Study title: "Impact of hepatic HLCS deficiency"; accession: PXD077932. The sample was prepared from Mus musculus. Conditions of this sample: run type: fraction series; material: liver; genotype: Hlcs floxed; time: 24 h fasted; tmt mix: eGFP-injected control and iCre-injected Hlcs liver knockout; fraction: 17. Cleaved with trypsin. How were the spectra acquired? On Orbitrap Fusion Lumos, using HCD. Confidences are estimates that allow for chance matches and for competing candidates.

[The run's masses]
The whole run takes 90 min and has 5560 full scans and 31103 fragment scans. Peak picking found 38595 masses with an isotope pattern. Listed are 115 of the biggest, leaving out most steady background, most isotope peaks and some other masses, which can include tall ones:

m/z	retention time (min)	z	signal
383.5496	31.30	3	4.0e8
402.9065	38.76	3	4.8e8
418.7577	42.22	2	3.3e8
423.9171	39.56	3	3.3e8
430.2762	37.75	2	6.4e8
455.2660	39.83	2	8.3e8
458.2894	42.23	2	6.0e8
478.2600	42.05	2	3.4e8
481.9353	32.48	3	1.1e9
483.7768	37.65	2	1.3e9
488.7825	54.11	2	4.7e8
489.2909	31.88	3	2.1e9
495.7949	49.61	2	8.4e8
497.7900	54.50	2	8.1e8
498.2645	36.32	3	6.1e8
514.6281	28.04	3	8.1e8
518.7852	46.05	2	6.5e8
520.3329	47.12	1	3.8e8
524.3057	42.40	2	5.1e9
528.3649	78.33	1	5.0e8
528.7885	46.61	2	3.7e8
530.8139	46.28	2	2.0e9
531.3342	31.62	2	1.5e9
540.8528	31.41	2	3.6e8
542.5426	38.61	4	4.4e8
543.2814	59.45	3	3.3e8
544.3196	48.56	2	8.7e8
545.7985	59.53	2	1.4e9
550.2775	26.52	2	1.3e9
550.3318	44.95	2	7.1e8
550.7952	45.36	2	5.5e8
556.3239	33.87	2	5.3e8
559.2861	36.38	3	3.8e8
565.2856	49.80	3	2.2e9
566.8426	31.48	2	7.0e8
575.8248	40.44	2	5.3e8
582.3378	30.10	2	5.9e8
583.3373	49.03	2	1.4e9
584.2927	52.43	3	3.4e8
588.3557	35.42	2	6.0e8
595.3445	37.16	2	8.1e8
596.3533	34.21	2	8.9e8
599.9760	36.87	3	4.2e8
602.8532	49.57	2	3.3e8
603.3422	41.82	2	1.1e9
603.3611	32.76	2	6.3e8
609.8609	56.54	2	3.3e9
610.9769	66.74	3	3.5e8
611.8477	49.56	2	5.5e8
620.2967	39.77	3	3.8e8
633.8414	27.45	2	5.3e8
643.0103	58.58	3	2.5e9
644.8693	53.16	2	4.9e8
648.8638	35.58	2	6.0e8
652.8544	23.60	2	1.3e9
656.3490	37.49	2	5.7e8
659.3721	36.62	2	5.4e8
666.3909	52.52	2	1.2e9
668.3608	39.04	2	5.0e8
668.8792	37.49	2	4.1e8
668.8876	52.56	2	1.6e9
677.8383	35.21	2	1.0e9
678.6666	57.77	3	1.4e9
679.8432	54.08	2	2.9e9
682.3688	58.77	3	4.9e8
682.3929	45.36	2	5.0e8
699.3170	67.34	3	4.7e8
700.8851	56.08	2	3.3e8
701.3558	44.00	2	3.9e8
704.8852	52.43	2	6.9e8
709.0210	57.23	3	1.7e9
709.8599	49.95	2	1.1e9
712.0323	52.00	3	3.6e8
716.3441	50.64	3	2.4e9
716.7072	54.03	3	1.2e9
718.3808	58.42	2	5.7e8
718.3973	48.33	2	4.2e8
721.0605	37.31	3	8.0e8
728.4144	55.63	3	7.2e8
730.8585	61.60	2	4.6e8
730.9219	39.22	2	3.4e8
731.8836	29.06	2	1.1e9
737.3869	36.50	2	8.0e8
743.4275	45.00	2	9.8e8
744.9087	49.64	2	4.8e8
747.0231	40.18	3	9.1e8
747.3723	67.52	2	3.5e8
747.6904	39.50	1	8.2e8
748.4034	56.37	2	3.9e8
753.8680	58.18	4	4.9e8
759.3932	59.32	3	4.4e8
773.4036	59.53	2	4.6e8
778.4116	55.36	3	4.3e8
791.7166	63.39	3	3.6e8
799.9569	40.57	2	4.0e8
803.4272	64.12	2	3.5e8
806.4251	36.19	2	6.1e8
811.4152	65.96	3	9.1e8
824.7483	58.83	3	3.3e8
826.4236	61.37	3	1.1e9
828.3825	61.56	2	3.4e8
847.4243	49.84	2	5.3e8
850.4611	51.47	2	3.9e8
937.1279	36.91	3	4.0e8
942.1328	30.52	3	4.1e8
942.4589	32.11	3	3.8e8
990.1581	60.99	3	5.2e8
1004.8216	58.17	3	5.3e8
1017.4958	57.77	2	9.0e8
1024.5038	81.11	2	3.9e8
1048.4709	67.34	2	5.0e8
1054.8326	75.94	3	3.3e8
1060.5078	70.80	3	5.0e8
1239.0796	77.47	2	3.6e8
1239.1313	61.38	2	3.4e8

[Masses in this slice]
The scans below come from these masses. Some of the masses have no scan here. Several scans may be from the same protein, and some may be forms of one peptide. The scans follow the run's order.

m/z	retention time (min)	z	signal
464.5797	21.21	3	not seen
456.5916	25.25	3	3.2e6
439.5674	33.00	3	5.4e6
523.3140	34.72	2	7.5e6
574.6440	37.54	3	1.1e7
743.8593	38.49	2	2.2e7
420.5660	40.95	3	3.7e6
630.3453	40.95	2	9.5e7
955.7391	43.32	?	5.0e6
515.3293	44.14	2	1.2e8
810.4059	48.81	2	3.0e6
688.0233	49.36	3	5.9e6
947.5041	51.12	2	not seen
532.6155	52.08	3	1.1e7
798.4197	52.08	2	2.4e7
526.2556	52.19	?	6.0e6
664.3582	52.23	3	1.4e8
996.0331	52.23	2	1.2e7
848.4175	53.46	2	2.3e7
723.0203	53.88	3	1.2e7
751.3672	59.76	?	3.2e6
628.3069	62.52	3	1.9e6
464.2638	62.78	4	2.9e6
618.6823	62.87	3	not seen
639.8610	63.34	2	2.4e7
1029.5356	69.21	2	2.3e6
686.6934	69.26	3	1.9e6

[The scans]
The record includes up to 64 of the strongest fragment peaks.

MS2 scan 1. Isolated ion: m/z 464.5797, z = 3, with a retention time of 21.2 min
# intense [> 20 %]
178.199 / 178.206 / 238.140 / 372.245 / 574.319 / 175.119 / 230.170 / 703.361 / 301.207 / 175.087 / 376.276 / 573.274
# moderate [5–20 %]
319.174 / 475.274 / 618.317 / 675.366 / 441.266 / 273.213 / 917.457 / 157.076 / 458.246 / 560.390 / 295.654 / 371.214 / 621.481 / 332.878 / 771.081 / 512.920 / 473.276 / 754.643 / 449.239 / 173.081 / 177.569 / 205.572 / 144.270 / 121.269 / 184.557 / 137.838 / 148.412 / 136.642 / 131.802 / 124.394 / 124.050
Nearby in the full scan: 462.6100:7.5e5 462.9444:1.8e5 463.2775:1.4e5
Fragment assignments:
  175.119 y1 +R
  475.274 y4 +SGR
  238.140 y4^2
  295.654 y5^2 +D
  301.207 b1 +[+229.1629]-A
  372.245 b2 +A
  574.319 b3 +W[+15.9949]
  703.361 b4 +E
  917.457 b6 +VD
  371.214 y3-17
  458.246 y4-17
  573.274 y5-17
  273.213 a1
  675.366 a4
  230.170 whole tag
Candidate: [+229.1629]-AAW[+15.9949]EVDSGRR - 90%

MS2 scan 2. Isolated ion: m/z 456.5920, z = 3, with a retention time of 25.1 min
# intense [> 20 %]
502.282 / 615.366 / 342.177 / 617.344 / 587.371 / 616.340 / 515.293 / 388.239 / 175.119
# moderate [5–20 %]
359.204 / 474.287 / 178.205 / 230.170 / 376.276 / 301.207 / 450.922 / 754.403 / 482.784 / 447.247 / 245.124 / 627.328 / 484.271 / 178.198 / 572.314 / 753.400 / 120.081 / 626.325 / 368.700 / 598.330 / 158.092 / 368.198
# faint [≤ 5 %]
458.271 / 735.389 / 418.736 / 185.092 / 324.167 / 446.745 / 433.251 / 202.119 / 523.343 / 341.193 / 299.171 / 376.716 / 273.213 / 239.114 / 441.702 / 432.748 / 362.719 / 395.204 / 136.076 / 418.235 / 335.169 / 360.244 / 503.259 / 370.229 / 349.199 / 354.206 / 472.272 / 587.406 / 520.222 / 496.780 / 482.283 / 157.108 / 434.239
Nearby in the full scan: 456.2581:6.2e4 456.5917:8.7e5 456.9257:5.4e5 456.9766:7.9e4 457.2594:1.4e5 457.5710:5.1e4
Fragment assignments:
  175.119 y1 +R
  359.204 y3 +PS
  458.271 y4 +V
  515.293 y5 +G
  616.340 y6 +T
  753.400 y7 +H
  301.207 b1 +[+229.1629]-A
  388.239 b2 +S
  502.282 b3 +N
  615.366 b4 +L
  376.716 b5^2 +H
  157.108 y1-18
  158.092 y1-17
  245.124 y2-17
  341.193 y3-18
  342.177 y3-17
  370.229 b2-18
  484.271 b3-18
  418.235 b6-18^2
  446.745 b7-18^2
  273.213 a1
  360.244 a2
  474.287 a3
  587.371 a4
  185.092 PS internal
  239.114 HT internal
  395.204 HTGV internal
  230.170 whole tag
Candidate: [+229.1629]-ASNLHTGVPSR - 99%

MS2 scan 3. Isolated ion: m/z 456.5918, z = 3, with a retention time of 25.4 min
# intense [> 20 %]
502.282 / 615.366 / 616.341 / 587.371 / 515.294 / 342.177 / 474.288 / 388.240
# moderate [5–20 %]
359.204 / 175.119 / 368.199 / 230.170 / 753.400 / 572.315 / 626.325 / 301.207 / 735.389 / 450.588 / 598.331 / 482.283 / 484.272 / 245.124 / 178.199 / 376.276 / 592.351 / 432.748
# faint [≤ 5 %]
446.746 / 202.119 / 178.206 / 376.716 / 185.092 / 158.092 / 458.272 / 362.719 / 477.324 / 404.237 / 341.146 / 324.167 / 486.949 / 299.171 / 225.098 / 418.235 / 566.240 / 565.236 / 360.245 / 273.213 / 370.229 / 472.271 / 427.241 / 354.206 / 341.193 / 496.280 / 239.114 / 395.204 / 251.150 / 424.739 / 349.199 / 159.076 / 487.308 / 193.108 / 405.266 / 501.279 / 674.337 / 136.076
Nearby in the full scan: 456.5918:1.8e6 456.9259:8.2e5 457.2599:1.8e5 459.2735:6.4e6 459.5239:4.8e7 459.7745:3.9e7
Same precursor as scan 2 and at about the same time. Recurring here: scan 2's b4, b5^2, y1, y3, y4, y5, y6 and y7.
Fragment assignments:
  175.119 y1 +R
  359.204 y3 +PS
  458.272 y4 +V
  515.294 y5 +G
  616.341 y6 +T
  753.400 y7 +H
  301.207 b1 +[+229.1629]-A
  388.240 b2 +S
  502.282 b3 +N
  615.366 b4 +L
  376.716 b5^2 +H
  427.241 b6^2 +T
  158.092 y1-17
  245.124 y2-17
  341.193 y3-18
  342.177 y3-17
  424.739 y8-18^2
  370.229 b2-18
  484.272 b3-18
  368.199 b5-17^2
  418.235 b6-18^2
  446.746 b7-18^2
  496.280 b8-18^2
  273.213 a1
  360.245 a2
  474.288 a3
  587.371 a4
  450.588 p-18^3
  159.076 TG internal
  185.092 PS internal
  239.114 HT internal
  251.150 LH internal
  395.204 HTGV internal
  230.170 whole tag
Candidate: [+229.1629]-ASNLHTGVPSR - 99%

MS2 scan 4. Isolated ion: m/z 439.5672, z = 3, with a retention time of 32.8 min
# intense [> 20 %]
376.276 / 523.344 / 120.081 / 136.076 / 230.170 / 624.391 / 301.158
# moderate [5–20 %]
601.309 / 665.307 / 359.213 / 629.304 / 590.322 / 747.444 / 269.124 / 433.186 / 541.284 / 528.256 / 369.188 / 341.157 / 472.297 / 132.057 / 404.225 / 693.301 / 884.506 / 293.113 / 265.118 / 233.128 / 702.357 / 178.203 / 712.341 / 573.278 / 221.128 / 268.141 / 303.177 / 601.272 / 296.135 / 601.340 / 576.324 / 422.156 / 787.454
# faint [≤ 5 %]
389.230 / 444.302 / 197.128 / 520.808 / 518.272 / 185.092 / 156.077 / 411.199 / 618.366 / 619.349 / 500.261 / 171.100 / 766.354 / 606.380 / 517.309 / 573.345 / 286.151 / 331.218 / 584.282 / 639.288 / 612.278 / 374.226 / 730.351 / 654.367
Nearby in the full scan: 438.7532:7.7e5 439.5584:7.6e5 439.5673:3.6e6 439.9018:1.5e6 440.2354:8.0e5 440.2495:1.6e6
Fragment assignments:
  376.276 y1 +K[+229.1629]
  523.344 y2 +F
  624.391 y3 +T
  787.454 y4 +Y
  884.506 y5 +P
  520.808 y6^2 +R
  433.186 b3 +M[+15.9949]ER
  693.301 b5 +PY
  606.380 y3-18
  576.324 y7-18^2
  369.188 b3-64
  629.304 b5-64
  730.351 b6-64
  665.307 a5
  265.118 YT internal
  268.141 ER-18 internal
  286.151 ER internal
  518.272 RPYT internal
  120.081 immonium F
  136.076 immonium Y
  230.170 whole tag
Candidate: M[+15.9949]ERPYTFK[+229.1629] - 99%

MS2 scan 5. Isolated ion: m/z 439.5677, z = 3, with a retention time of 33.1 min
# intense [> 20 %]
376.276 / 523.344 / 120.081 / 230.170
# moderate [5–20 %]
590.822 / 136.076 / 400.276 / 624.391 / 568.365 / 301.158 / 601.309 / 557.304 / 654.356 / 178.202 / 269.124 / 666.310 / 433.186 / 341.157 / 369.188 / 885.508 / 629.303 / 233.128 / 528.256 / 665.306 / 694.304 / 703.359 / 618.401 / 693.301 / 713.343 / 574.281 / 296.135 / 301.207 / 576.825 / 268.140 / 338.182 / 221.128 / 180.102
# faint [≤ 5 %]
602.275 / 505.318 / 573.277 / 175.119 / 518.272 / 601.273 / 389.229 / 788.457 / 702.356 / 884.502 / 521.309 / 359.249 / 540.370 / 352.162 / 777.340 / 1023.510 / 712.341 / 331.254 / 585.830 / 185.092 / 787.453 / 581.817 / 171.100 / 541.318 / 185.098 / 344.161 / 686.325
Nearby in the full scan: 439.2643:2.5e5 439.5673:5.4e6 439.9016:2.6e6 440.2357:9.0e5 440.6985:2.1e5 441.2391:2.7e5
The same precursor as scan 4 and at about the same time. Recurring here: scan 4's b3, b5, y1, y2, y3, y4 and y5.
Fragment assignments:
  376.276 y1 +K[+229.1629]
  523.344 y2 +F
  624.391 y3 +T
  787.453 y4 +Y
  884.502 y5 +P
  433.186 b3 +M[+15.9949]ER
  693.301 b5 +PY
  359.249 y1-17
  369.188 b3-64
  629.303 b5-64
  665.306 a5
  518.272 RPYT internal
  120.081 immonium F
  136.076 immonium Y
  230.170 whole tag
Candidate: M[+15.9949]ERPYTFK[+229.1629] - 99%

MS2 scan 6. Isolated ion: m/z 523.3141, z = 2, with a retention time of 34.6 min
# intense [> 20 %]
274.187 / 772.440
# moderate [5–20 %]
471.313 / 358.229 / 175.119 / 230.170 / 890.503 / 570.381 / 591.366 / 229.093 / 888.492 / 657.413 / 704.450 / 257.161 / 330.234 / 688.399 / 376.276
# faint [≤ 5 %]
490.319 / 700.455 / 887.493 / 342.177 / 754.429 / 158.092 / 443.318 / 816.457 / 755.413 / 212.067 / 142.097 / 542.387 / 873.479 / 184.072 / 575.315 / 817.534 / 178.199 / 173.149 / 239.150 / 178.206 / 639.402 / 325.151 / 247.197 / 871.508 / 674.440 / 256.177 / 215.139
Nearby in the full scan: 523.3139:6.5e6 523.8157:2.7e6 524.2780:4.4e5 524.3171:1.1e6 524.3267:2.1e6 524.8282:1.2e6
Fragment assignments:
  175.119 y1 +R
  274.187 y2 +V
  575.315 y5 +VSD
  688.399 y6 +L
  358.229 b1 +[+229.1629]-Q
  471.313 b2 +L
  570.381 b3 +V
  657.413 b4 +S
  772.440 b5 +D
  871.508 b6 +V
  158.092 y1-17
  256.177 y2-18
  257.161 y2-17
  639.402 b4-18
  754.429 b5-18
  755.413 b5-17
  330.234 a1
  443.318 a2
  542.387 a3
  230.170 whole tag
Candidate: [+229.1629]-QLVSDVR - 99%

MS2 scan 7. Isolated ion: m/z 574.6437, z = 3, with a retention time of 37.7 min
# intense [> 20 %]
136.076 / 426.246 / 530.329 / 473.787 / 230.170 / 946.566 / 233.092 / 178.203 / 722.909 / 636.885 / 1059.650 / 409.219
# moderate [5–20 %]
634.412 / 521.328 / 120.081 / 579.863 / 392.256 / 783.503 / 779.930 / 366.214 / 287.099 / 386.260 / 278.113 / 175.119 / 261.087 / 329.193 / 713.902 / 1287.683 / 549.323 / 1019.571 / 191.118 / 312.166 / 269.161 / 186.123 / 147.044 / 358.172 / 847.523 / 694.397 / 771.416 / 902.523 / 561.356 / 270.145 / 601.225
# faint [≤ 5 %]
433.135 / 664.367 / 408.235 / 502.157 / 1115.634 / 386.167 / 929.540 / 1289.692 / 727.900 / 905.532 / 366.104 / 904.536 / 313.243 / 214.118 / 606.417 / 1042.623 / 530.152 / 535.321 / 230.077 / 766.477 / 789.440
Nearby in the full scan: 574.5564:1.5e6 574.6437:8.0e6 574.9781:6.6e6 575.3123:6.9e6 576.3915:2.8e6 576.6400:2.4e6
Fragment assignments:
  175.119 y1 +R
  329.193 y3 +PG
  426.246 y4 +P
  783.503 y5 +K[+229.1629]
  392.256 y5^2
  946.566 y6 +Y
  473.787 y6^2
  1059.650 y7 +I
  530.329 y7^2
  579.863 y8^2 +V
  636.885 y9^2 +N
  694.397 y10^2 +D
  722.909 y11^2 +G
  779.930 y12^2 +N
  278.113 b2 +YN
  312.166 y3-17
  408.235 y4-18
  409.219 y4-17
  766.477 y5-17
  929.540 y6-17
  1042.623 y7-17
  713.902 y11-18^2
  771.416 y12-17^2
  261.087 b2-17
  433.135 b4-17
  186.123 NV-28 internal
  214.118 NV internal
  230.077 DN internal
  287.099 NGD internal
  386.167 GDNV internal
  521.328 YK[+229.1629] internal
  634.412 IYK[+229.1629] internal
  136.076 immonium Y
  230.170 whole tag
Candidate: YNGDNVIYK[+229.1629]PPGR - 99%

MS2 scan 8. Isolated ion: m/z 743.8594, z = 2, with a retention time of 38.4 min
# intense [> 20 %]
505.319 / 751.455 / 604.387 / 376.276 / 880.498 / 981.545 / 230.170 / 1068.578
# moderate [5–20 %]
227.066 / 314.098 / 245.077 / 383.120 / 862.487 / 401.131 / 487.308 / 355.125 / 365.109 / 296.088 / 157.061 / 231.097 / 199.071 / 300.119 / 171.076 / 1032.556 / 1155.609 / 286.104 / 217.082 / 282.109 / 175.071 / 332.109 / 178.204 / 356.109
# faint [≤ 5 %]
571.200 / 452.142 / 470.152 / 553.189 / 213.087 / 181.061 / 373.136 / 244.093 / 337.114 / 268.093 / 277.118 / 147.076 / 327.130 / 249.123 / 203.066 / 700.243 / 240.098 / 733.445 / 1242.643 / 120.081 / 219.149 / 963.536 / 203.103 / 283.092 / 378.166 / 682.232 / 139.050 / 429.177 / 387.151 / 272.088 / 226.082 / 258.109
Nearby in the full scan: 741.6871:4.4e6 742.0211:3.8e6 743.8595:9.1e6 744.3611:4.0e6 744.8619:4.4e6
Fragment assignments:
  376.276 y1 +K[+229.1629]
  505.319 y2 +E
  604.387 y3 +V
  751.455 y4 +F
  880.498 y5 +E
  981.545 y6 +T
  1068.578 y7 +S
  1155.609 y8 +S
  1242.643 y9 +S
  245.077 b2 +ED
  332.109 b3 +S
  487.308 y2-18
  733.445 y4-18
  862.487 y5-18
  963.536 y6-18
  227.066 b2-18
  314.098 b3-18
  401.131 b4-18
  217.082 a2
  147.076 SS-28 internal
  157.061 SS-18 internal
  175.071 SS internal
  203.066 DS internal
  203.103 TE-28 internal
  213.087 TE-18 internal
  231.097 TE internal
  249.123 EF-28 internal
  277.118 EF internal
  378.166 TEF internal
  120.081 immonium F
  230.170 whole tag
Candidate: EDSSSTEFVEK[+229.1629] - 99%

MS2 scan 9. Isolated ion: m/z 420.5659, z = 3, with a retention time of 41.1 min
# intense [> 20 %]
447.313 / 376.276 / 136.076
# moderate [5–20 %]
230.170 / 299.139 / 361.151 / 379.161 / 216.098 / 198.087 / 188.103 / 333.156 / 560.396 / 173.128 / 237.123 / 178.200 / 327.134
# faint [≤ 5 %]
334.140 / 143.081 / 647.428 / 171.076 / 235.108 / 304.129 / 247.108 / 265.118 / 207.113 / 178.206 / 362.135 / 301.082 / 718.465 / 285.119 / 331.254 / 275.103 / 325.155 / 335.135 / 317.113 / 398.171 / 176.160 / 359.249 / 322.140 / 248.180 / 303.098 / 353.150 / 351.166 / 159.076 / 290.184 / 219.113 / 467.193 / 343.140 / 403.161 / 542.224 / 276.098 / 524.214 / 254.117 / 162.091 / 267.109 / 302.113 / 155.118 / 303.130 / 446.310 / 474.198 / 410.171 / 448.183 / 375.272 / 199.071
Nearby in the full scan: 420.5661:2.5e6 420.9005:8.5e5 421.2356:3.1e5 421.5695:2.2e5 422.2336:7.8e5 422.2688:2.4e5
Fragment assignments:
  376.276 y1 +K[+229.1629]
  447.313 y2 +A
  560.396 y3 +I
  647.428 y4 +S
  718.465 y5 +A
  216.098 b2 +NT
  379.161 b3 +Y
  542.224 b4 +Y
  359.249 y1-17
  198.087 b2-18
  199.071 b2-17
  361.151 b3-18
  362.135 b3-17
  524.214 b4-18
  188.103 a2
  351.166 a3
  159.076 AS internal
  207.113 YA-28 internal
  235.108 YA internal
  237.123 TY-28 internal
  247.108 TY-18 internal
  265.118 TY internal
  299.139 YY-28 internal
  304.129 YAS-18 internal
  322.140 YAS internal
  327.134 YY internal
  398.171 YYA internal
  136.076 immonium Y
  230.170 whole tag
Candidate: NTYYASIAK[+229.1629] - 99%

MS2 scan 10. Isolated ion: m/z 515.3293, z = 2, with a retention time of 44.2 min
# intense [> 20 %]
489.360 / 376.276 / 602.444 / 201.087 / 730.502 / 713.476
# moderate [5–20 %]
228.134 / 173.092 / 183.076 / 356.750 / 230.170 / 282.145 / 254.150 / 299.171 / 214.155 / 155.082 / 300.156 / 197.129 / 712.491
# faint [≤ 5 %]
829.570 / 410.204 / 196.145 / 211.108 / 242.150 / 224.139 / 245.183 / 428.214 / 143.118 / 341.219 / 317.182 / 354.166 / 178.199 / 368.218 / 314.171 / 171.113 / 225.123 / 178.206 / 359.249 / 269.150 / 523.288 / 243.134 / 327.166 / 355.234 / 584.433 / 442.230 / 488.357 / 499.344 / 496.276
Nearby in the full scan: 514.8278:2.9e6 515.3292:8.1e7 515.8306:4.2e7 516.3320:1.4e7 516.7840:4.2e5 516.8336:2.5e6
Fragment assignments:
  376.276 y1 +K[+229.1629]
  489.360 y2 +L
  602.444 y3 +L
  730.502 y4 +Q
  829.570 y5 +V
  201.087 b2 +EA
  300.156 b3 +V
  428.214 b4 +Q
  359.249 y1-17
  584.433 y3-18
  712.491 y4-18
  713.476 y4-17
  183.076 b2-18
  282.145 b3-18
  410.204 b4-18
  523.288 b5-18
  173.092 a2
  143.118 AV-28 internal
  171.113 AV internal
  214.155 QL-28 internal
  228.134 VQ internal
  242.150 QL internal
  299.171 AVQ internal
  341.219 VQL internal
  355.234 QLL internal
  230.170 whole tag
Candidate: EAVQLLK[+229.1629] - 99%

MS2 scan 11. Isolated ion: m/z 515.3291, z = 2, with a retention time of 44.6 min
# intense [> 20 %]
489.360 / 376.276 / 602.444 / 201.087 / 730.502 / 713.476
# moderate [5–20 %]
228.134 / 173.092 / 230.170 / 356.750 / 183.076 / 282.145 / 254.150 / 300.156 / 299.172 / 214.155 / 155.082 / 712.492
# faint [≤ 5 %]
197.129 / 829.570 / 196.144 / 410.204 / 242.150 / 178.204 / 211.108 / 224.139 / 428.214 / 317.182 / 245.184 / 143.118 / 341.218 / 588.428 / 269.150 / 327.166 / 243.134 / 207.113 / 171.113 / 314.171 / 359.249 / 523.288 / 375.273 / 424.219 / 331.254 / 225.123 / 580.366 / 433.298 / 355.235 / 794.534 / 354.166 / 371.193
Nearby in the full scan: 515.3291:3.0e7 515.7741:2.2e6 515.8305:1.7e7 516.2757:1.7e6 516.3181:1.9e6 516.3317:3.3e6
Same precursor as scan 10 and at about the same time. Recurring here: that scan's b2, b3, b4, y1, y2, y3, y4 and y5.
Fragment assignments:
  376.276 y1 +K[+229.1629]
  489.360 y2 +L
  602.444 y3 +L
  730.502 y4 +Q
  829.570 y5 +V
  201.087 b2 +EA
  300.156 b3 +V
  428.214 b4 +Q
  359.249 y1-17
  712.492 y4-18
  713.476 y4-17
  183.076 b2-18
  282.145 b3-18
  410.204 b4-18
  523.288 b5-18
  173.092 a2
  143.118 AV-28 internal
  171.113 AV internal
  214.155 QL-28 internal
  228.134 VQ internal
  242.150 QL internal
  299.172 AVQ internal
  341.218 VQL internal
  355.235 QLL internal
  230.170 whole tag
Candidate: EAVQLLK[+229.1629] - 99%

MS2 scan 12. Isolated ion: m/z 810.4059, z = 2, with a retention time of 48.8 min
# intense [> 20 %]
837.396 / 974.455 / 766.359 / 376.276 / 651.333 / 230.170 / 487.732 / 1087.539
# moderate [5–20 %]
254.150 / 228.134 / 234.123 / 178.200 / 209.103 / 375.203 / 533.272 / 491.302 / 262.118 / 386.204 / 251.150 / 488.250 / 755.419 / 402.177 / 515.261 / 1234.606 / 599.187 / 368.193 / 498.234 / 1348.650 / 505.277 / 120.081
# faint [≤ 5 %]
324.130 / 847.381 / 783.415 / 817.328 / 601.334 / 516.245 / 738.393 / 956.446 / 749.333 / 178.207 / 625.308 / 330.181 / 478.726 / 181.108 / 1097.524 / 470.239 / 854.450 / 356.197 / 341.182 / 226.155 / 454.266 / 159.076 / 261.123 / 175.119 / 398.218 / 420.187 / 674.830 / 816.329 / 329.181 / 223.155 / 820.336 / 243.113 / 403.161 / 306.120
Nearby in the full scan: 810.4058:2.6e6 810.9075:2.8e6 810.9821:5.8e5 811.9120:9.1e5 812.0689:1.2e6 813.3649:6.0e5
Fragment assignments:
  376.276 y1 +K[+229.1629]
  491.302 y2 +D
  651.333 y3 +C[+57.0215]
  766.359 y4 +D
  837.396 y5 +A
  974.455 y6 +H
  487.732 y6^2
  1087.539 y7 +L
  1234.606 y8 +F
  1348.650 y9 +N
  674.830 y9^2
  159.076 b2 +GT
  386.204 b4 +IN
  533.272 b5 +F
  783.415 b7 +LH
  854.450 b8 +A
  749.333 y4-17
  956.446 y6-18
  478.726 y6-18^2
  254.150 b3-18
  368.193 b4-18
  515.261 b5-18
  516.245 b5-17
  505.277 a5
  755.419 a7
  181.108 HA-28 internal
  209.103 HA internal
  223.155 LH-28 internal
  228.134 IN internal
  234.123 NF-28 internal
  251.150 LH internal
  262.118 NF internal
  324.130 HAD internal
  329.181 TIN internal
  375.203 INF internal
  398.218 FLH internal
  120.081 immonium F
  230.170 whole tag
Candidate: GTINFLHADC[+57.0215]DK[+229.1629] - 99%

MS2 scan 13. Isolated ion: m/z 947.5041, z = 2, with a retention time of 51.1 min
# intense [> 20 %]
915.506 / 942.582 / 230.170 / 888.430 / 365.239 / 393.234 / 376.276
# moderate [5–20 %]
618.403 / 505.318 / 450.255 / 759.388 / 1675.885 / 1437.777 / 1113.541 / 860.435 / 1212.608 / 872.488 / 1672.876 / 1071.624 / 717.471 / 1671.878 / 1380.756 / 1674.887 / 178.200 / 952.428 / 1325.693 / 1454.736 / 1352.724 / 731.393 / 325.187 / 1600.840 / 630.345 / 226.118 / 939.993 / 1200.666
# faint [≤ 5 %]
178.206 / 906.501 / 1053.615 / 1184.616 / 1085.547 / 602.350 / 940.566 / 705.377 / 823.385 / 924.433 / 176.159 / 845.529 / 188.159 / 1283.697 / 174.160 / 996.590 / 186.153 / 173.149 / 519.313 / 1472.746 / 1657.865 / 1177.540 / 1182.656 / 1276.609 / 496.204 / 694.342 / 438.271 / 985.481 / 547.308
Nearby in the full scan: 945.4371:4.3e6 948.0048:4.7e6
Fragment assignments:
  376.276 y1 +K[+229.1629]
  505.318 y2 +E
  618.403 y3 +I
  717.471 y4 +V
  845.529 y5 +Q
  942.582 y6 +P
  1071.624 y7 +E
  1200.666 y8 +E
  393.234 b1 +[+229.1629]-Y
  450.255 b2 +G
  547.308 b3 +P
  694.342 b4 +M[+15.9949]
  823.385 b5 +E
  952.428 b6 +E
  1177.540 b8 +PQ
  1276.609 b9 +V
  1053.615 y7-18
  1182.656 y8-18
  1283.697 y9-64
  1380.756 y10-64
  1437.777 y11-64
  630.345 b4-64
  759.388 b5-64
  888.430 b6-64
  985.481 b7-64
  1113.541 b8-64
  1212.608 b9-64
  1325.693 b10-64
  1454.736 b11-64
  365.239 a1
  519.313 a3
  924.433 a6
  915.506 p-64^2
  325.187 PQV internal
  438.271 PQVI internal
  230.170 whole tag
Candidate: [+229.1629]-YGPM[+15.9949]EEPQVIEK[+229.1629] - 99%

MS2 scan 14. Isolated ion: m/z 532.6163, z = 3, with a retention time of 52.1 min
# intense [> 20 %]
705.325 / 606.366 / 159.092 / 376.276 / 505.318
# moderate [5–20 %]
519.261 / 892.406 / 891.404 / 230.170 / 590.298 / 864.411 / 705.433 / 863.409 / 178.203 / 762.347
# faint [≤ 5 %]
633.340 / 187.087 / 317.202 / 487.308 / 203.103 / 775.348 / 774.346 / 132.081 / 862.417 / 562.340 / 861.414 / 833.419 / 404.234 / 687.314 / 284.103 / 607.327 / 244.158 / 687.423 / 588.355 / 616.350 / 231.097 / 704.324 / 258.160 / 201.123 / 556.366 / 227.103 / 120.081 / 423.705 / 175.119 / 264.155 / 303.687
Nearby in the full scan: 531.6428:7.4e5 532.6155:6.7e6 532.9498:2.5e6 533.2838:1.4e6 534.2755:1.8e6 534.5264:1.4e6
Fragment assignments:
  376.276 y1 +K[+229.1629]
  505.318 y2 +E
  606.366 y3 +T
  303.687 y3^2
  705.433 y4 +V
  317.202 b1 +[+229.1629]-S
  404.234 b2 +S
  519.261 b3 +D
  590.298 b4 +A
  705.325 b5 +D
  891.404 b6 +W
  487.308 y2-18
  244.158 y2-18^2
  588.355 y3-18
  687.423 y4-18
  687.314 b5-18
  863.409 a6
  201.123 VT internal
  203.103 TE-28 internal
  231.097 TE internal
  159.092 immonium W
  230.170 whole tag
Candidate: [+229.1629]-SSDADWVTEK[+229.1629] - 99%

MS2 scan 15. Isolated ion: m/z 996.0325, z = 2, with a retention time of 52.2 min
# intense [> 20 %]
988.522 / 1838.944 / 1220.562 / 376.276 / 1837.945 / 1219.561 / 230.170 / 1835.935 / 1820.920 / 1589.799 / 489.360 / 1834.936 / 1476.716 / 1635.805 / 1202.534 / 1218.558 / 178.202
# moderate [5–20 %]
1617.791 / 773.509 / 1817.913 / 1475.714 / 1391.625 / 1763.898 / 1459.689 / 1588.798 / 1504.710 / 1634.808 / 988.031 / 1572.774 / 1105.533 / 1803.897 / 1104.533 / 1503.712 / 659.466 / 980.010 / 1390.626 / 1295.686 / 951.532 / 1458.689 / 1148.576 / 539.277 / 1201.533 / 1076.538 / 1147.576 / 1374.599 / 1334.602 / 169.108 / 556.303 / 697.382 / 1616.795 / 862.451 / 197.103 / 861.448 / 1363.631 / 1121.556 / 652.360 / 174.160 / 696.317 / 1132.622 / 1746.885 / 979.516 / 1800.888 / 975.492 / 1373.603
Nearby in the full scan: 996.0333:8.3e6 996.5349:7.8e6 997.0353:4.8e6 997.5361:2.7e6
Fragment assignments:
  376.276 y1 +K[+229.1629]
  489.360 y2 +I
  659.466 y4 +GI
  773.509 y5 +N
  697.382 b6
  1218.558 b10
  197.103 b2-17
  1201.533 b10-17
  230.170 whole tag
Candidate: RGPC[+57.0215]IIYNEDNGIIK[+229.1629] - 90%

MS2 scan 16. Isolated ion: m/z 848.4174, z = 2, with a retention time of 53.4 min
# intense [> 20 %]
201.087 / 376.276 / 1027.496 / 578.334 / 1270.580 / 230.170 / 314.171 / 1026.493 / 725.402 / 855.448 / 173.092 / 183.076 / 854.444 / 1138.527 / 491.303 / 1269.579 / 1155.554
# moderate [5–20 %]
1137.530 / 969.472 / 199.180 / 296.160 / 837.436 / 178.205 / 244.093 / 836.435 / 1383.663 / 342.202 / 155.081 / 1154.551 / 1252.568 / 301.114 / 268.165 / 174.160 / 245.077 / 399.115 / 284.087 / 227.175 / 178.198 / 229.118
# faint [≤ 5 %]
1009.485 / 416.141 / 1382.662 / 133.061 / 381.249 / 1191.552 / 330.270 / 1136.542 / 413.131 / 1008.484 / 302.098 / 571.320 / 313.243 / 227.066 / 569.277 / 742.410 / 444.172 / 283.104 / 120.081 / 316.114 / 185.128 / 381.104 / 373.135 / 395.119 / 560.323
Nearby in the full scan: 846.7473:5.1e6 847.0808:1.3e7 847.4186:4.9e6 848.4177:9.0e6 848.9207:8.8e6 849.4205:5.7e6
Fragment assignments:
  376.276 y1 +K[+229.1629]
  491.303 y2 +D
  578.334 y3 +S
  725.402 y4 +F
  854.444 y5 +E
  969.472 y6 +D
  1026.493 y7 +G
  1154.551 y8 +Q
  1269.579 y9 +D
  1382.662 y10 +I
  201.087 b2 +EA
  314.171 b3 +L
  560.323 y3-18
  836.435 y5-18
  1008.484 y7-18
  1136.542 y8-18
  1137.530 y8-17
  183.076 b2-18
  296.160 b3-18
  173.092 a2
  185.128 AL internal
  199.180 LI-28 internal
  227.066 DE-18 internal
  227.175 LI internal
  229.118 ID internal
  244.093 DQ internal
  245.077 DE internal
  284.087 GDE-18 internal
  301.114 DQG internal
  302.098 GDE internal
  342.202 LID internal
  416.141 DQGD internal
  120.081 immonium F
  230.170 whole tag
  855.448 y5 isotope
  1009.485 y7-18 isotope
  1138.527 y8-17 isotope
Candidate: EALIDQGDEFSDK[+229.1629] - 99%

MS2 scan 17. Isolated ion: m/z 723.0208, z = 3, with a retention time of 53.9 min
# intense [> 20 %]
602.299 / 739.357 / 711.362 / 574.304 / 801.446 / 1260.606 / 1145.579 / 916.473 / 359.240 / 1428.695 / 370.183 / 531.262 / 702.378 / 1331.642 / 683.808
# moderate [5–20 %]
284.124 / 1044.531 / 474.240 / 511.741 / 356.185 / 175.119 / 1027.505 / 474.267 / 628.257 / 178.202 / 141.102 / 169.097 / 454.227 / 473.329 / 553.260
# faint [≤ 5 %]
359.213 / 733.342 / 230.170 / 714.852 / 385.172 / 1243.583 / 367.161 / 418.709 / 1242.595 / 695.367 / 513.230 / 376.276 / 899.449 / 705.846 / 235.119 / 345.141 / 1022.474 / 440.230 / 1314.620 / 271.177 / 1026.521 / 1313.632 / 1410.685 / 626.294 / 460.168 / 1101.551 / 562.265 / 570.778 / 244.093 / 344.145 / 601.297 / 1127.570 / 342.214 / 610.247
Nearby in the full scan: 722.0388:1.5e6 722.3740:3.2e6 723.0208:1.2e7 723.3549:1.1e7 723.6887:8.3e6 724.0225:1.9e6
Fragment assignments:
  175.119 y1 +R
  359.240 y3 +AL
  474.267 y4 +D
  702.378 y6 +VE
  801.446 y7 +V
  916.473 y8 +D
  1044.531 y9 +Q
  1145.579 y10 +T
  1260.606 y11 +D
  1331.642 y12 +A
  1428.695 y13 +P
  714.852 y13^2
  359.213 b1 +[+229.1629]-E
  474.240 b2 +D
  531.262 b3 +G
  602.299 b4 +A
  739.357 b5 +H
  370.183 b5^2
  418.709 b6^2 +P
  454.227 b7^2 +A
  1022.474 b8 +D
  511.741 b8^2
  562.265 b9^2 +T
  626.294 b10^2 +Q
  683.808 b11^2 +D
  733.342 b12^2 +V
  271.177 y2-17
  342.214 y3-17
  899.449 y8-17
  1026.521 y9-18
  1027.505 y9-17
  1127.570 y10-18
  1242.595 y11-18
  1243.583 y11-17
  1313.632 y12-18
  1314.620 y12-17
  1410.685 y13-18
  705.846 y13-18^2
  553.260 b9-18^2
  574.304 a4
  711.362 a5
  141.102 PA-28 internal
  169.097 PA internal
  235.119 HP internal
  244.093 QD internal
  284.124 PAD internal
  344.145 VED internal
  345.141 DTQ internal
  385.172 PADT internal
  460.168 DTQD internal
  513.230 PADTQ internal
  628.257 PADTQD internal
  230.170 whole tag
Candidate: [+229.1629]-EDGAHPADTQDVVEDALR - 99%

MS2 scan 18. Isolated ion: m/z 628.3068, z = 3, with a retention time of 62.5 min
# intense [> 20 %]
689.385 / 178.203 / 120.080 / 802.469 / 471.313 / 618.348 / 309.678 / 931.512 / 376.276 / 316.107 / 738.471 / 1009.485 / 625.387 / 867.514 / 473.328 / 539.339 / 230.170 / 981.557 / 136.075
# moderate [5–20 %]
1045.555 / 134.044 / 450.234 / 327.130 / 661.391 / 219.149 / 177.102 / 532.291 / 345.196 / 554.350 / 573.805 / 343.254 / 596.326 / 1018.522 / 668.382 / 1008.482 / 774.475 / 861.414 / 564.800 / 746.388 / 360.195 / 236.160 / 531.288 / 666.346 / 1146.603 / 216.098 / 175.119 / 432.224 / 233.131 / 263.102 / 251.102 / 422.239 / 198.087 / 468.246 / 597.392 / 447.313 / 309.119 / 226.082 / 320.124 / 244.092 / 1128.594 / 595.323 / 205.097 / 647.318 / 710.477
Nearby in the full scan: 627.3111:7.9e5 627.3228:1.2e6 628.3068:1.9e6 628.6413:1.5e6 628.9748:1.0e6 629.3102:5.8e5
Fragment assignments:
  134.044 y1 +D
  343.254 b1 +[+229.1629]-L
  471.313 b2 +Q
  618.348 b3 +M[+15.9949]
  689.385 b4 +A
  802.469 b5 +I
  931.512 b6 +E
  1045.555 b7 +N
  1146.603 b8 +T
  554.350 b3-64
  625.387 b4-64
  738.471 b5-64
  867.514 b6-64
  981.557 b7-64
  1128.594 b8-18
  661.391 a4
  774.475 a5
  320.124 GFD internal
  120.080 immonium F
  230.170 whole tag
Candidate: [+229.1629]-LQM[+15.9949]AIENTQGFDGVD - 99%

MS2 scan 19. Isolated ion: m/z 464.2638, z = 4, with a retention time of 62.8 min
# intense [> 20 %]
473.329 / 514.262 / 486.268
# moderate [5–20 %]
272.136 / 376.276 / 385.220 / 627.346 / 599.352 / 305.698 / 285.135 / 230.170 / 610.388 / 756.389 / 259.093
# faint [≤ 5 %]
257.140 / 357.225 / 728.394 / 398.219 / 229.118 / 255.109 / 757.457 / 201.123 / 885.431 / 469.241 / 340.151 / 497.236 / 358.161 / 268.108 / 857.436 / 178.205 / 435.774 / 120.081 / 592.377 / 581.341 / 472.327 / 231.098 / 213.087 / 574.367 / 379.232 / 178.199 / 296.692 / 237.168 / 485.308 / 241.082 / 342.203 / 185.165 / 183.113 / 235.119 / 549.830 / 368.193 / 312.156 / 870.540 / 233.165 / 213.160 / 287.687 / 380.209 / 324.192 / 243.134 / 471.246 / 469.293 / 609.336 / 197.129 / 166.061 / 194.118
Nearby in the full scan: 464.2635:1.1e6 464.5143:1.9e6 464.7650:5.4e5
Fragment assignments:
  376.276 y1 +K[+229.1629]
  473.329 y2 +P
  237.168 y2^2
  610.388 y3 +H
  305.698 y3^2
  757.457 y4 +F
  379.232 y4^2
  870.540 y5 +L
  435.774 y5^2
  485.308 y6^2 +V
  549.830 y7^2 +E
  272.136 b2 +RD
  385.220 b3 +L
  514.262 b4 +E
  627.346 b5 +I
  756.389 b6 +E
  885.431 b7 +E
  592.377 y3-18
  255.109 b2-17
  368.193 b3-17
  497.236 b4-17
  609.336 b5-18
  357.225 a3
  486.268 a4
  599.352 a5
  728.394 a6
  857.436 a7
  185.165 VL-28 internal
  201.123 DL-28 internal
  213.160 VL internal
  229.118 DL internal
  231.098 EE-28 internal
  235.119 HP internal
  241.082 EE-18 internal
  243.134 LE internal
  257.140 FH-28 internal
  259.093 EE internal
  285.135 FH internal
  324.192 EVL-18 internal
  340.151 DLE-18 internal
  342.203 EVL internal
  358.161 DLE internal
  398.219 LFH internal
  471.246 DLEI internal
  120.081 immonium F
  230.170 whole tag
Candidate: RDLEIEEVLFHPK[+229.1629] - 99%

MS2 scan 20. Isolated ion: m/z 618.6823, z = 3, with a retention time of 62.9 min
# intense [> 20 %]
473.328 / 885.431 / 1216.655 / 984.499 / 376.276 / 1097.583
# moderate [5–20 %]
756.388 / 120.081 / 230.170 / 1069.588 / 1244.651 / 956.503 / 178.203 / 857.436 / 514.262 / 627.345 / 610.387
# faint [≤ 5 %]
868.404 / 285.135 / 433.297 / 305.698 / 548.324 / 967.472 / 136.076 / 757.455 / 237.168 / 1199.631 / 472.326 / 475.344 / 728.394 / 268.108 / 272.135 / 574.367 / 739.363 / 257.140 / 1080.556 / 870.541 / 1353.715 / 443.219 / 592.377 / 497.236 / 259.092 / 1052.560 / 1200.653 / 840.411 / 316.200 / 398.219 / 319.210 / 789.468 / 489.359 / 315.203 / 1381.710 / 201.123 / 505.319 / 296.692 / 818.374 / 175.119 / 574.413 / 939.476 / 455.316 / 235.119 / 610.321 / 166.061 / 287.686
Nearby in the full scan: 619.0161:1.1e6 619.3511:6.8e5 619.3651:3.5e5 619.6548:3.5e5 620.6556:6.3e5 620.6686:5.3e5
The same neutral mass as scan 19, in a different charge state and at about the same time. Shared peaks include that scan's b7, y1, y2, y2^2, y3, y3^2, y4 and y5.
Fragment assignments:
  376.276 y1 +K[+229.1629]
  473.328 y2 +P
  237.168 y2^2
  610.387 y3 +H
  305.698 y3^2
  757.455 y4 +F
  870.541 y5 +L
  272.135 b2 +RD
  514.262 b4 +LE
  627.345 b5 +I
  756.388 b6 +E
  885.431 b7 +E
  443.219 b7^2
  984.499 b8 +V
  1097.583 b9 +L
  1244.651 b10 +F
  1381.710 b11 +H
  455.316 y2-18
  592.377 y3-18
  497.236 b4-17
  610.321 b5-17
  739.363 b6-17
  868.404 b7-17
  967.472 b8-17
  1080.556 b9-17
  728.394 a6
  857.436 a7
  956.503 a8
  1069.588 a9
  1216.655 a10
  1353.715 a11
  235.119 HP internal
  257.140 FH-28 internal
  259.092 EE internal
  285.135 FH internal
  398.219 LFH internal
  120.081 immonium F
  230.170 whole tag
Candidate: RDLEIEEVLFHPK[+229.1629] - 99%

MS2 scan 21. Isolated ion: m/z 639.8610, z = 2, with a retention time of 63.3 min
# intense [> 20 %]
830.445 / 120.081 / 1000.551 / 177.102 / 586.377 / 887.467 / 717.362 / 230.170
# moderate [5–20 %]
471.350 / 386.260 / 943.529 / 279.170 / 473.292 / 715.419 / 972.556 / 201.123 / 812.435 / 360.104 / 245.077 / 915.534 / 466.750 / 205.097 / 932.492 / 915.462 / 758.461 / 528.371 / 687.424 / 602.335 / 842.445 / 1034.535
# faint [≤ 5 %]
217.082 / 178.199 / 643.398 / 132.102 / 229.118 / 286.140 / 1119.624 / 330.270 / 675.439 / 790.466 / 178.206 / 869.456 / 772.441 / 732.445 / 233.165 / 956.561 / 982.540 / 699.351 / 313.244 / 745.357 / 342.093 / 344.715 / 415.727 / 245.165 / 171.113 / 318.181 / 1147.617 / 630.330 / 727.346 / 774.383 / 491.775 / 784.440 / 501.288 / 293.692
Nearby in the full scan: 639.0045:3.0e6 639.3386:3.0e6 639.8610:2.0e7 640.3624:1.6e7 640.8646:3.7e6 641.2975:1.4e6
Fragment assignments:
  132.102 y1 +L
  279.170 y2 +F
  471.350 b2 +LK[+229.1629]
  586.377 b3 +D
  715.419 b4 +E
  830.445 b5 +D
  415.727 b5^2
  943.529 b6 +L
  1000.551 b7 +G
  1147.617 b8 +F
  318.181 y3-18
  812.435 b5-18
  982.540 b7-18
  491.775 b7-18^2
  687.424 a4
  915.534 a6
  972.556 a7
  1119.624 a8
  171.113 LG internal
  177.102 GF-28 internal
  201.123 DL-28 internal
  205.097 GF internal
  217.082 DE-28 internal
  229.118 DL internal
  245.077 DE internal
  286.140 DLG internal
  342.093 DED-18 internal
  360.104 DED internal
  473.292 K[+229.1629]D internal
  602.335 K[+229.1629]DE internal
  717.362 K[+229.1629]DED internal
  120.081 immonium F
  230.170 whole tag
Candidate: LK[+229.1629]DEDLGFL - 99%

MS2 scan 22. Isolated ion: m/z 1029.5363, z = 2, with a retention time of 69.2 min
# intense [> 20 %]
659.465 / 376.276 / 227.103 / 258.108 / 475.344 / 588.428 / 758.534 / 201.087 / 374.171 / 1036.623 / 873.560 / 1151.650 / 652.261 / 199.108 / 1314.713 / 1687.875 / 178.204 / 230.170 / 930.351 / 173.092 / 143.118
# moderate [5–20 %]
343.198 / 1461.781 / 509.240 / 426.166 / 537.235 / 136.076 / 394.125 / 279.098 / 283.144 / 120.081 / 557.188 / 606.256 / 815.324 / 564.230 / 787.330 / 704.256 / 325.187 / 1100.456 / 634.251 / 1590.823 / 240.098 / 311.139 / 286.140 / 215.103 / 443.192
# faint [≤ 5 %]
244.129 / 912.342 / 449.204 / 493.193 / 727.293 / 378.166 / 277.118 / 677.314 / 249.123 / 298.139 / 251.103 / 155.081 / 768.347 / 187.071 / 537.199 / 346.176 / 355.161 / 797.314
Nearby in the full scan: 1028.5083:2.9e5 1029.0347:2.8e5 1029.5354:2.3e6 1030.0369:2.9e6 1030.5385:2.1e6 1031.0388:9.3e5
Fragment assignments:
  376.276 y1 +K[+229.1629]
  475.344 y2 +V
  588.428 y3 +L
  659.465 y4 +A
  758.534 y5 +V
  873.560 y6 +D
  1036.623 y7 +Y
  1151.650 y8 +D
  1314.713 y9 +Y
  1461.781 y10 +F
  1590.823 y11 +E
  1687.875 y12 +P
  201.087 b2 +AE
  258.108 b3 +G
  240.098 b3-18
  173.092 a2
  187.071 EG internal
  199.108 PE-28 internal
  215.103 DV internal
  227.103 PE internal
  249.123 EF-28 internal
  251.103 YD-28 internal
  277.118 EF internal
  279.098 YD internal
  283.144 FY-28 internal
  286.140 DVA internal
  311.139 FY internal
  374.171 PEF internal
  378.166 YDV internal
  394.125 DYD internal
  426.166 FYD internal
  449.204 YDVA internal
  493.193 DYDV internal
  537.235 PEFY internal
  557.188 YDYD internal
  652.261 PEFYD internal
  815.324 PEFYDY internal
  120.081 immonium F
  136.076 immonium Y
  230.170 whole tag
Candidate: AEGIPEFYDYDVALVK[+229.1629] - 99%

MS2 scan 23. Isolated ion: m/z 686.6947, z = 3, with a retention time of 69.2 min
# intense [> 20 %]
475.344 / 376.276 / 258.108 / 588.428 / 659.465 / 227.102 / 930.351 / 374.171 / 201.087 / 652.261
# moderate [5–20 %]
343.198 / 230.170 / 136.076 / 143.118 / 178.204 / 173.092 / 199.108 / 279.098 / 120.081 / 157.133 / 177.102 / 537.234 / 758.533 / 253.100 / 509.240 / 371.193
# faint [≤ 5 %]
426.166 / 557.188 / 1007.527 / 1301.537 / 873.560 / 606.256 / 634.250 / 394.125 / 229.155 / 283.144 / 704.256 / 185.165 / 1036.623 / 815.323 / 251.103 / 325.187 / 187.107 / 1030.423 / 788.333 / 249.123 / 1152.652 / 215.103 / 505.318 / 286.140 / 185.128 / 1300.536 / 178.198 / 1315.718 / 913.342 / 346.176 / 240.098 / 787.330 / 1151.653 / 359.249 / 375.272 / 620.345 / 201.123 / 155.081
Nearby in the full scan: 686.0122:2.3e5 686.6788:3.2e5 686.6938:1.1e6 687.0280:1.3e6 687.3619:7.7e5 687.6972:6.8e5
Same neutral mass as scan 22, at another charge and at about the same time. The peaks in common include scan 22's y1, y2, y3, y4, y5, y6, y7 and y8.
Fragment assignments:
  376.276 y1 +K[+229.1629]
  475.344 y2 +V
  588.428 y3 +L
  659.465 y4 +A
  758.533 y5 +V
  873.560 y6 +D
  1036.623 y7 +Y
  1151.653 y8 +D
  201.087 b2 +AE
  258.108 b3 +G
  371.193 b4 +I
  1300.536 b11
  359.249 y1-17
  240.098 b3-18
  173.092 a2
  343.198 a4
  157.133 AL-28 internal
  185.128 AL internal
  187.107 DV-28 internal
  199.108 PE-28 internal
  215.103 DV internal
  227.102 PE internal
  251.103 YD-28 internal
  279.098 YD internal
  286.140 DVA internal
  374.171 PEF internal
  394.125 DYD internal
  426.166 FYD internal
  537.234 PEFY internal
  557.188 YDYD internal
  652.261 PEFYD internal
  815.323 PEFYDY internal
  120.081 immonium F
  136.076 immonium Y
  230.170 whole tag
  1152.652 y8 isotope
Candidate: AEGIPEFYDYDVALVK[+229.1629] - 99%

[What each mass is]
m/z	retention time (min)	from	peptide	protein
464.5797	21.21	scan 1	[+229.1629]-AAW[+15.9949]EVDSGRR	Acadm
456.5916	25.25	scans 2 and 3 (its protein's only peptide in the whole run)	[+229.1629]-ASNLHTGVPSR	Igkv15-103 (rests on one peptide)
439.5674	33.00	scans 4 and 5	M[+15.9949]ERPYTFK[+229.1629]	Nedd4 (or a close relative)
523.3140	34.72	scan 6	[+229.1629]-QLVSDVR	Asgr1
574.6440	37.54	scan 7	YNGDNVIYK[+229.1629]PPGR	Erp44
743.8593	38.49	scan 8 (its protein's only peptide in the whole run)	EDSSSTEFVEK[+229.1629]	Snx2 (rests on one peptide)
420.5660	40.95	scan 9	NTYYASIAK[+229.1629]	Acadm
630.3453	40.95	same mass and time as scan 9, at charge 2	NTYYASIAK[+229.1629]	Acadm
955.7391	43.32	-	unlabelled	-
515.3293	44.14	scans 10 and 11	EAVQLLK[+229.1629]	Rpl4
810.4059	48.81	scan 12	GTINFLHADC[+57.0215]DK[+229.1629]	Erp44
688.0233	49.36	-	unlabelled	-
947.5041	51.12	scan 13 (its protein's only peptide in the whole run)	[+229.1629]-YGPM[+15.9949]EEPQVIEK[+229.1629]	Gpx4 (rests on one peptide)
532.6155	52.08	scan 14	[+229.1629]-SSDADWVTEK[+229.1629]	Cfb
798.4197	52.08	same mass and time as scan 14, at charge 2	[+229.1629]-SSDADWVTEK[+229.1629]	Cfb
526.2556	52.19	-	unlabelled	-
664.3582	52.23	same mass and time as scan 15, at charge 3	RGPC[+57.0215]IIYNEDNGIIK[+229.1629]	Rpl4
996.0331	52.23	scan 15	RGPC[+57.0215]IIYNEDNGIIK[+229.1629]	Rpl4
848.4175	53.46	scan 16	EALIDQGDEFSDK[+229.1629]	Cyp2c70
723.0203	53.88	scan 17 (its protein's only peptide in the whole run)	[+229.1629]-EDGAHPADTQDVVEDALR	Tmx4 (rests on one peptide)
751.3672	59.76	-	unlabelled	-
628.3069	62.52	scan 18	[+229.1629]-LQM[+15.9949]AIENTQGFDGVD	Nedd4
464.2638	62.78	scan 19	RDLEIEEVLFHPK[+229.1629]	Cfb
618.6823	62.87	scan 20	RDLEIEEVLFHPK[+229.1629]	Cfb
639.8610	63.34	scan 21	LK[+229.1629]DEDLGFL	Cfb
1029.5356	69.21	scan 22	AEGIPEFYDYDVALVK[+229.1629]	Cfb
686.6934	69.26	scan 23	AEGIPEFYDYDVALVK[+229.1629]	Cfb

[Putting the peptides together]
- Scans 1 and 9: 2 peptides of Medium-chain specific acyl-CoA dehydrogenase, mitochondrial (Acadm, P45952). These scans cover residues 340-358 of its 421 residues.
- Scans 4, 5 and 18: 2 peptides of E3 ubiquitin-protein ligase NEDD4 (Nedd4, P46935). These scans cover residues 179-186 and 873-887 of its 887 residues. 1 of the peptides could also come from a close relative.
- Scans 7 and 12: 2 peptides of Endoplasmic reticulum resident protein 44 (Erp44, Q9D1Q6). These scans cover residues 204-216 and 292-303 of its 406 residues.
- Scans 10, 11 and 15: 2 peptides of Large ribosomal subunit protein uL4 (Rpl4, Q9D8E6). These scans cover residues 166-172 and 205-219 of its 419 residues.
- Scans 14, 19, 20, 21, 22 and 23: 4 peptides of Complement factor B (Cfb, P04186). These scans cover residues 326-335, 543-555, 563-578 and 753-761 of its 761 residues.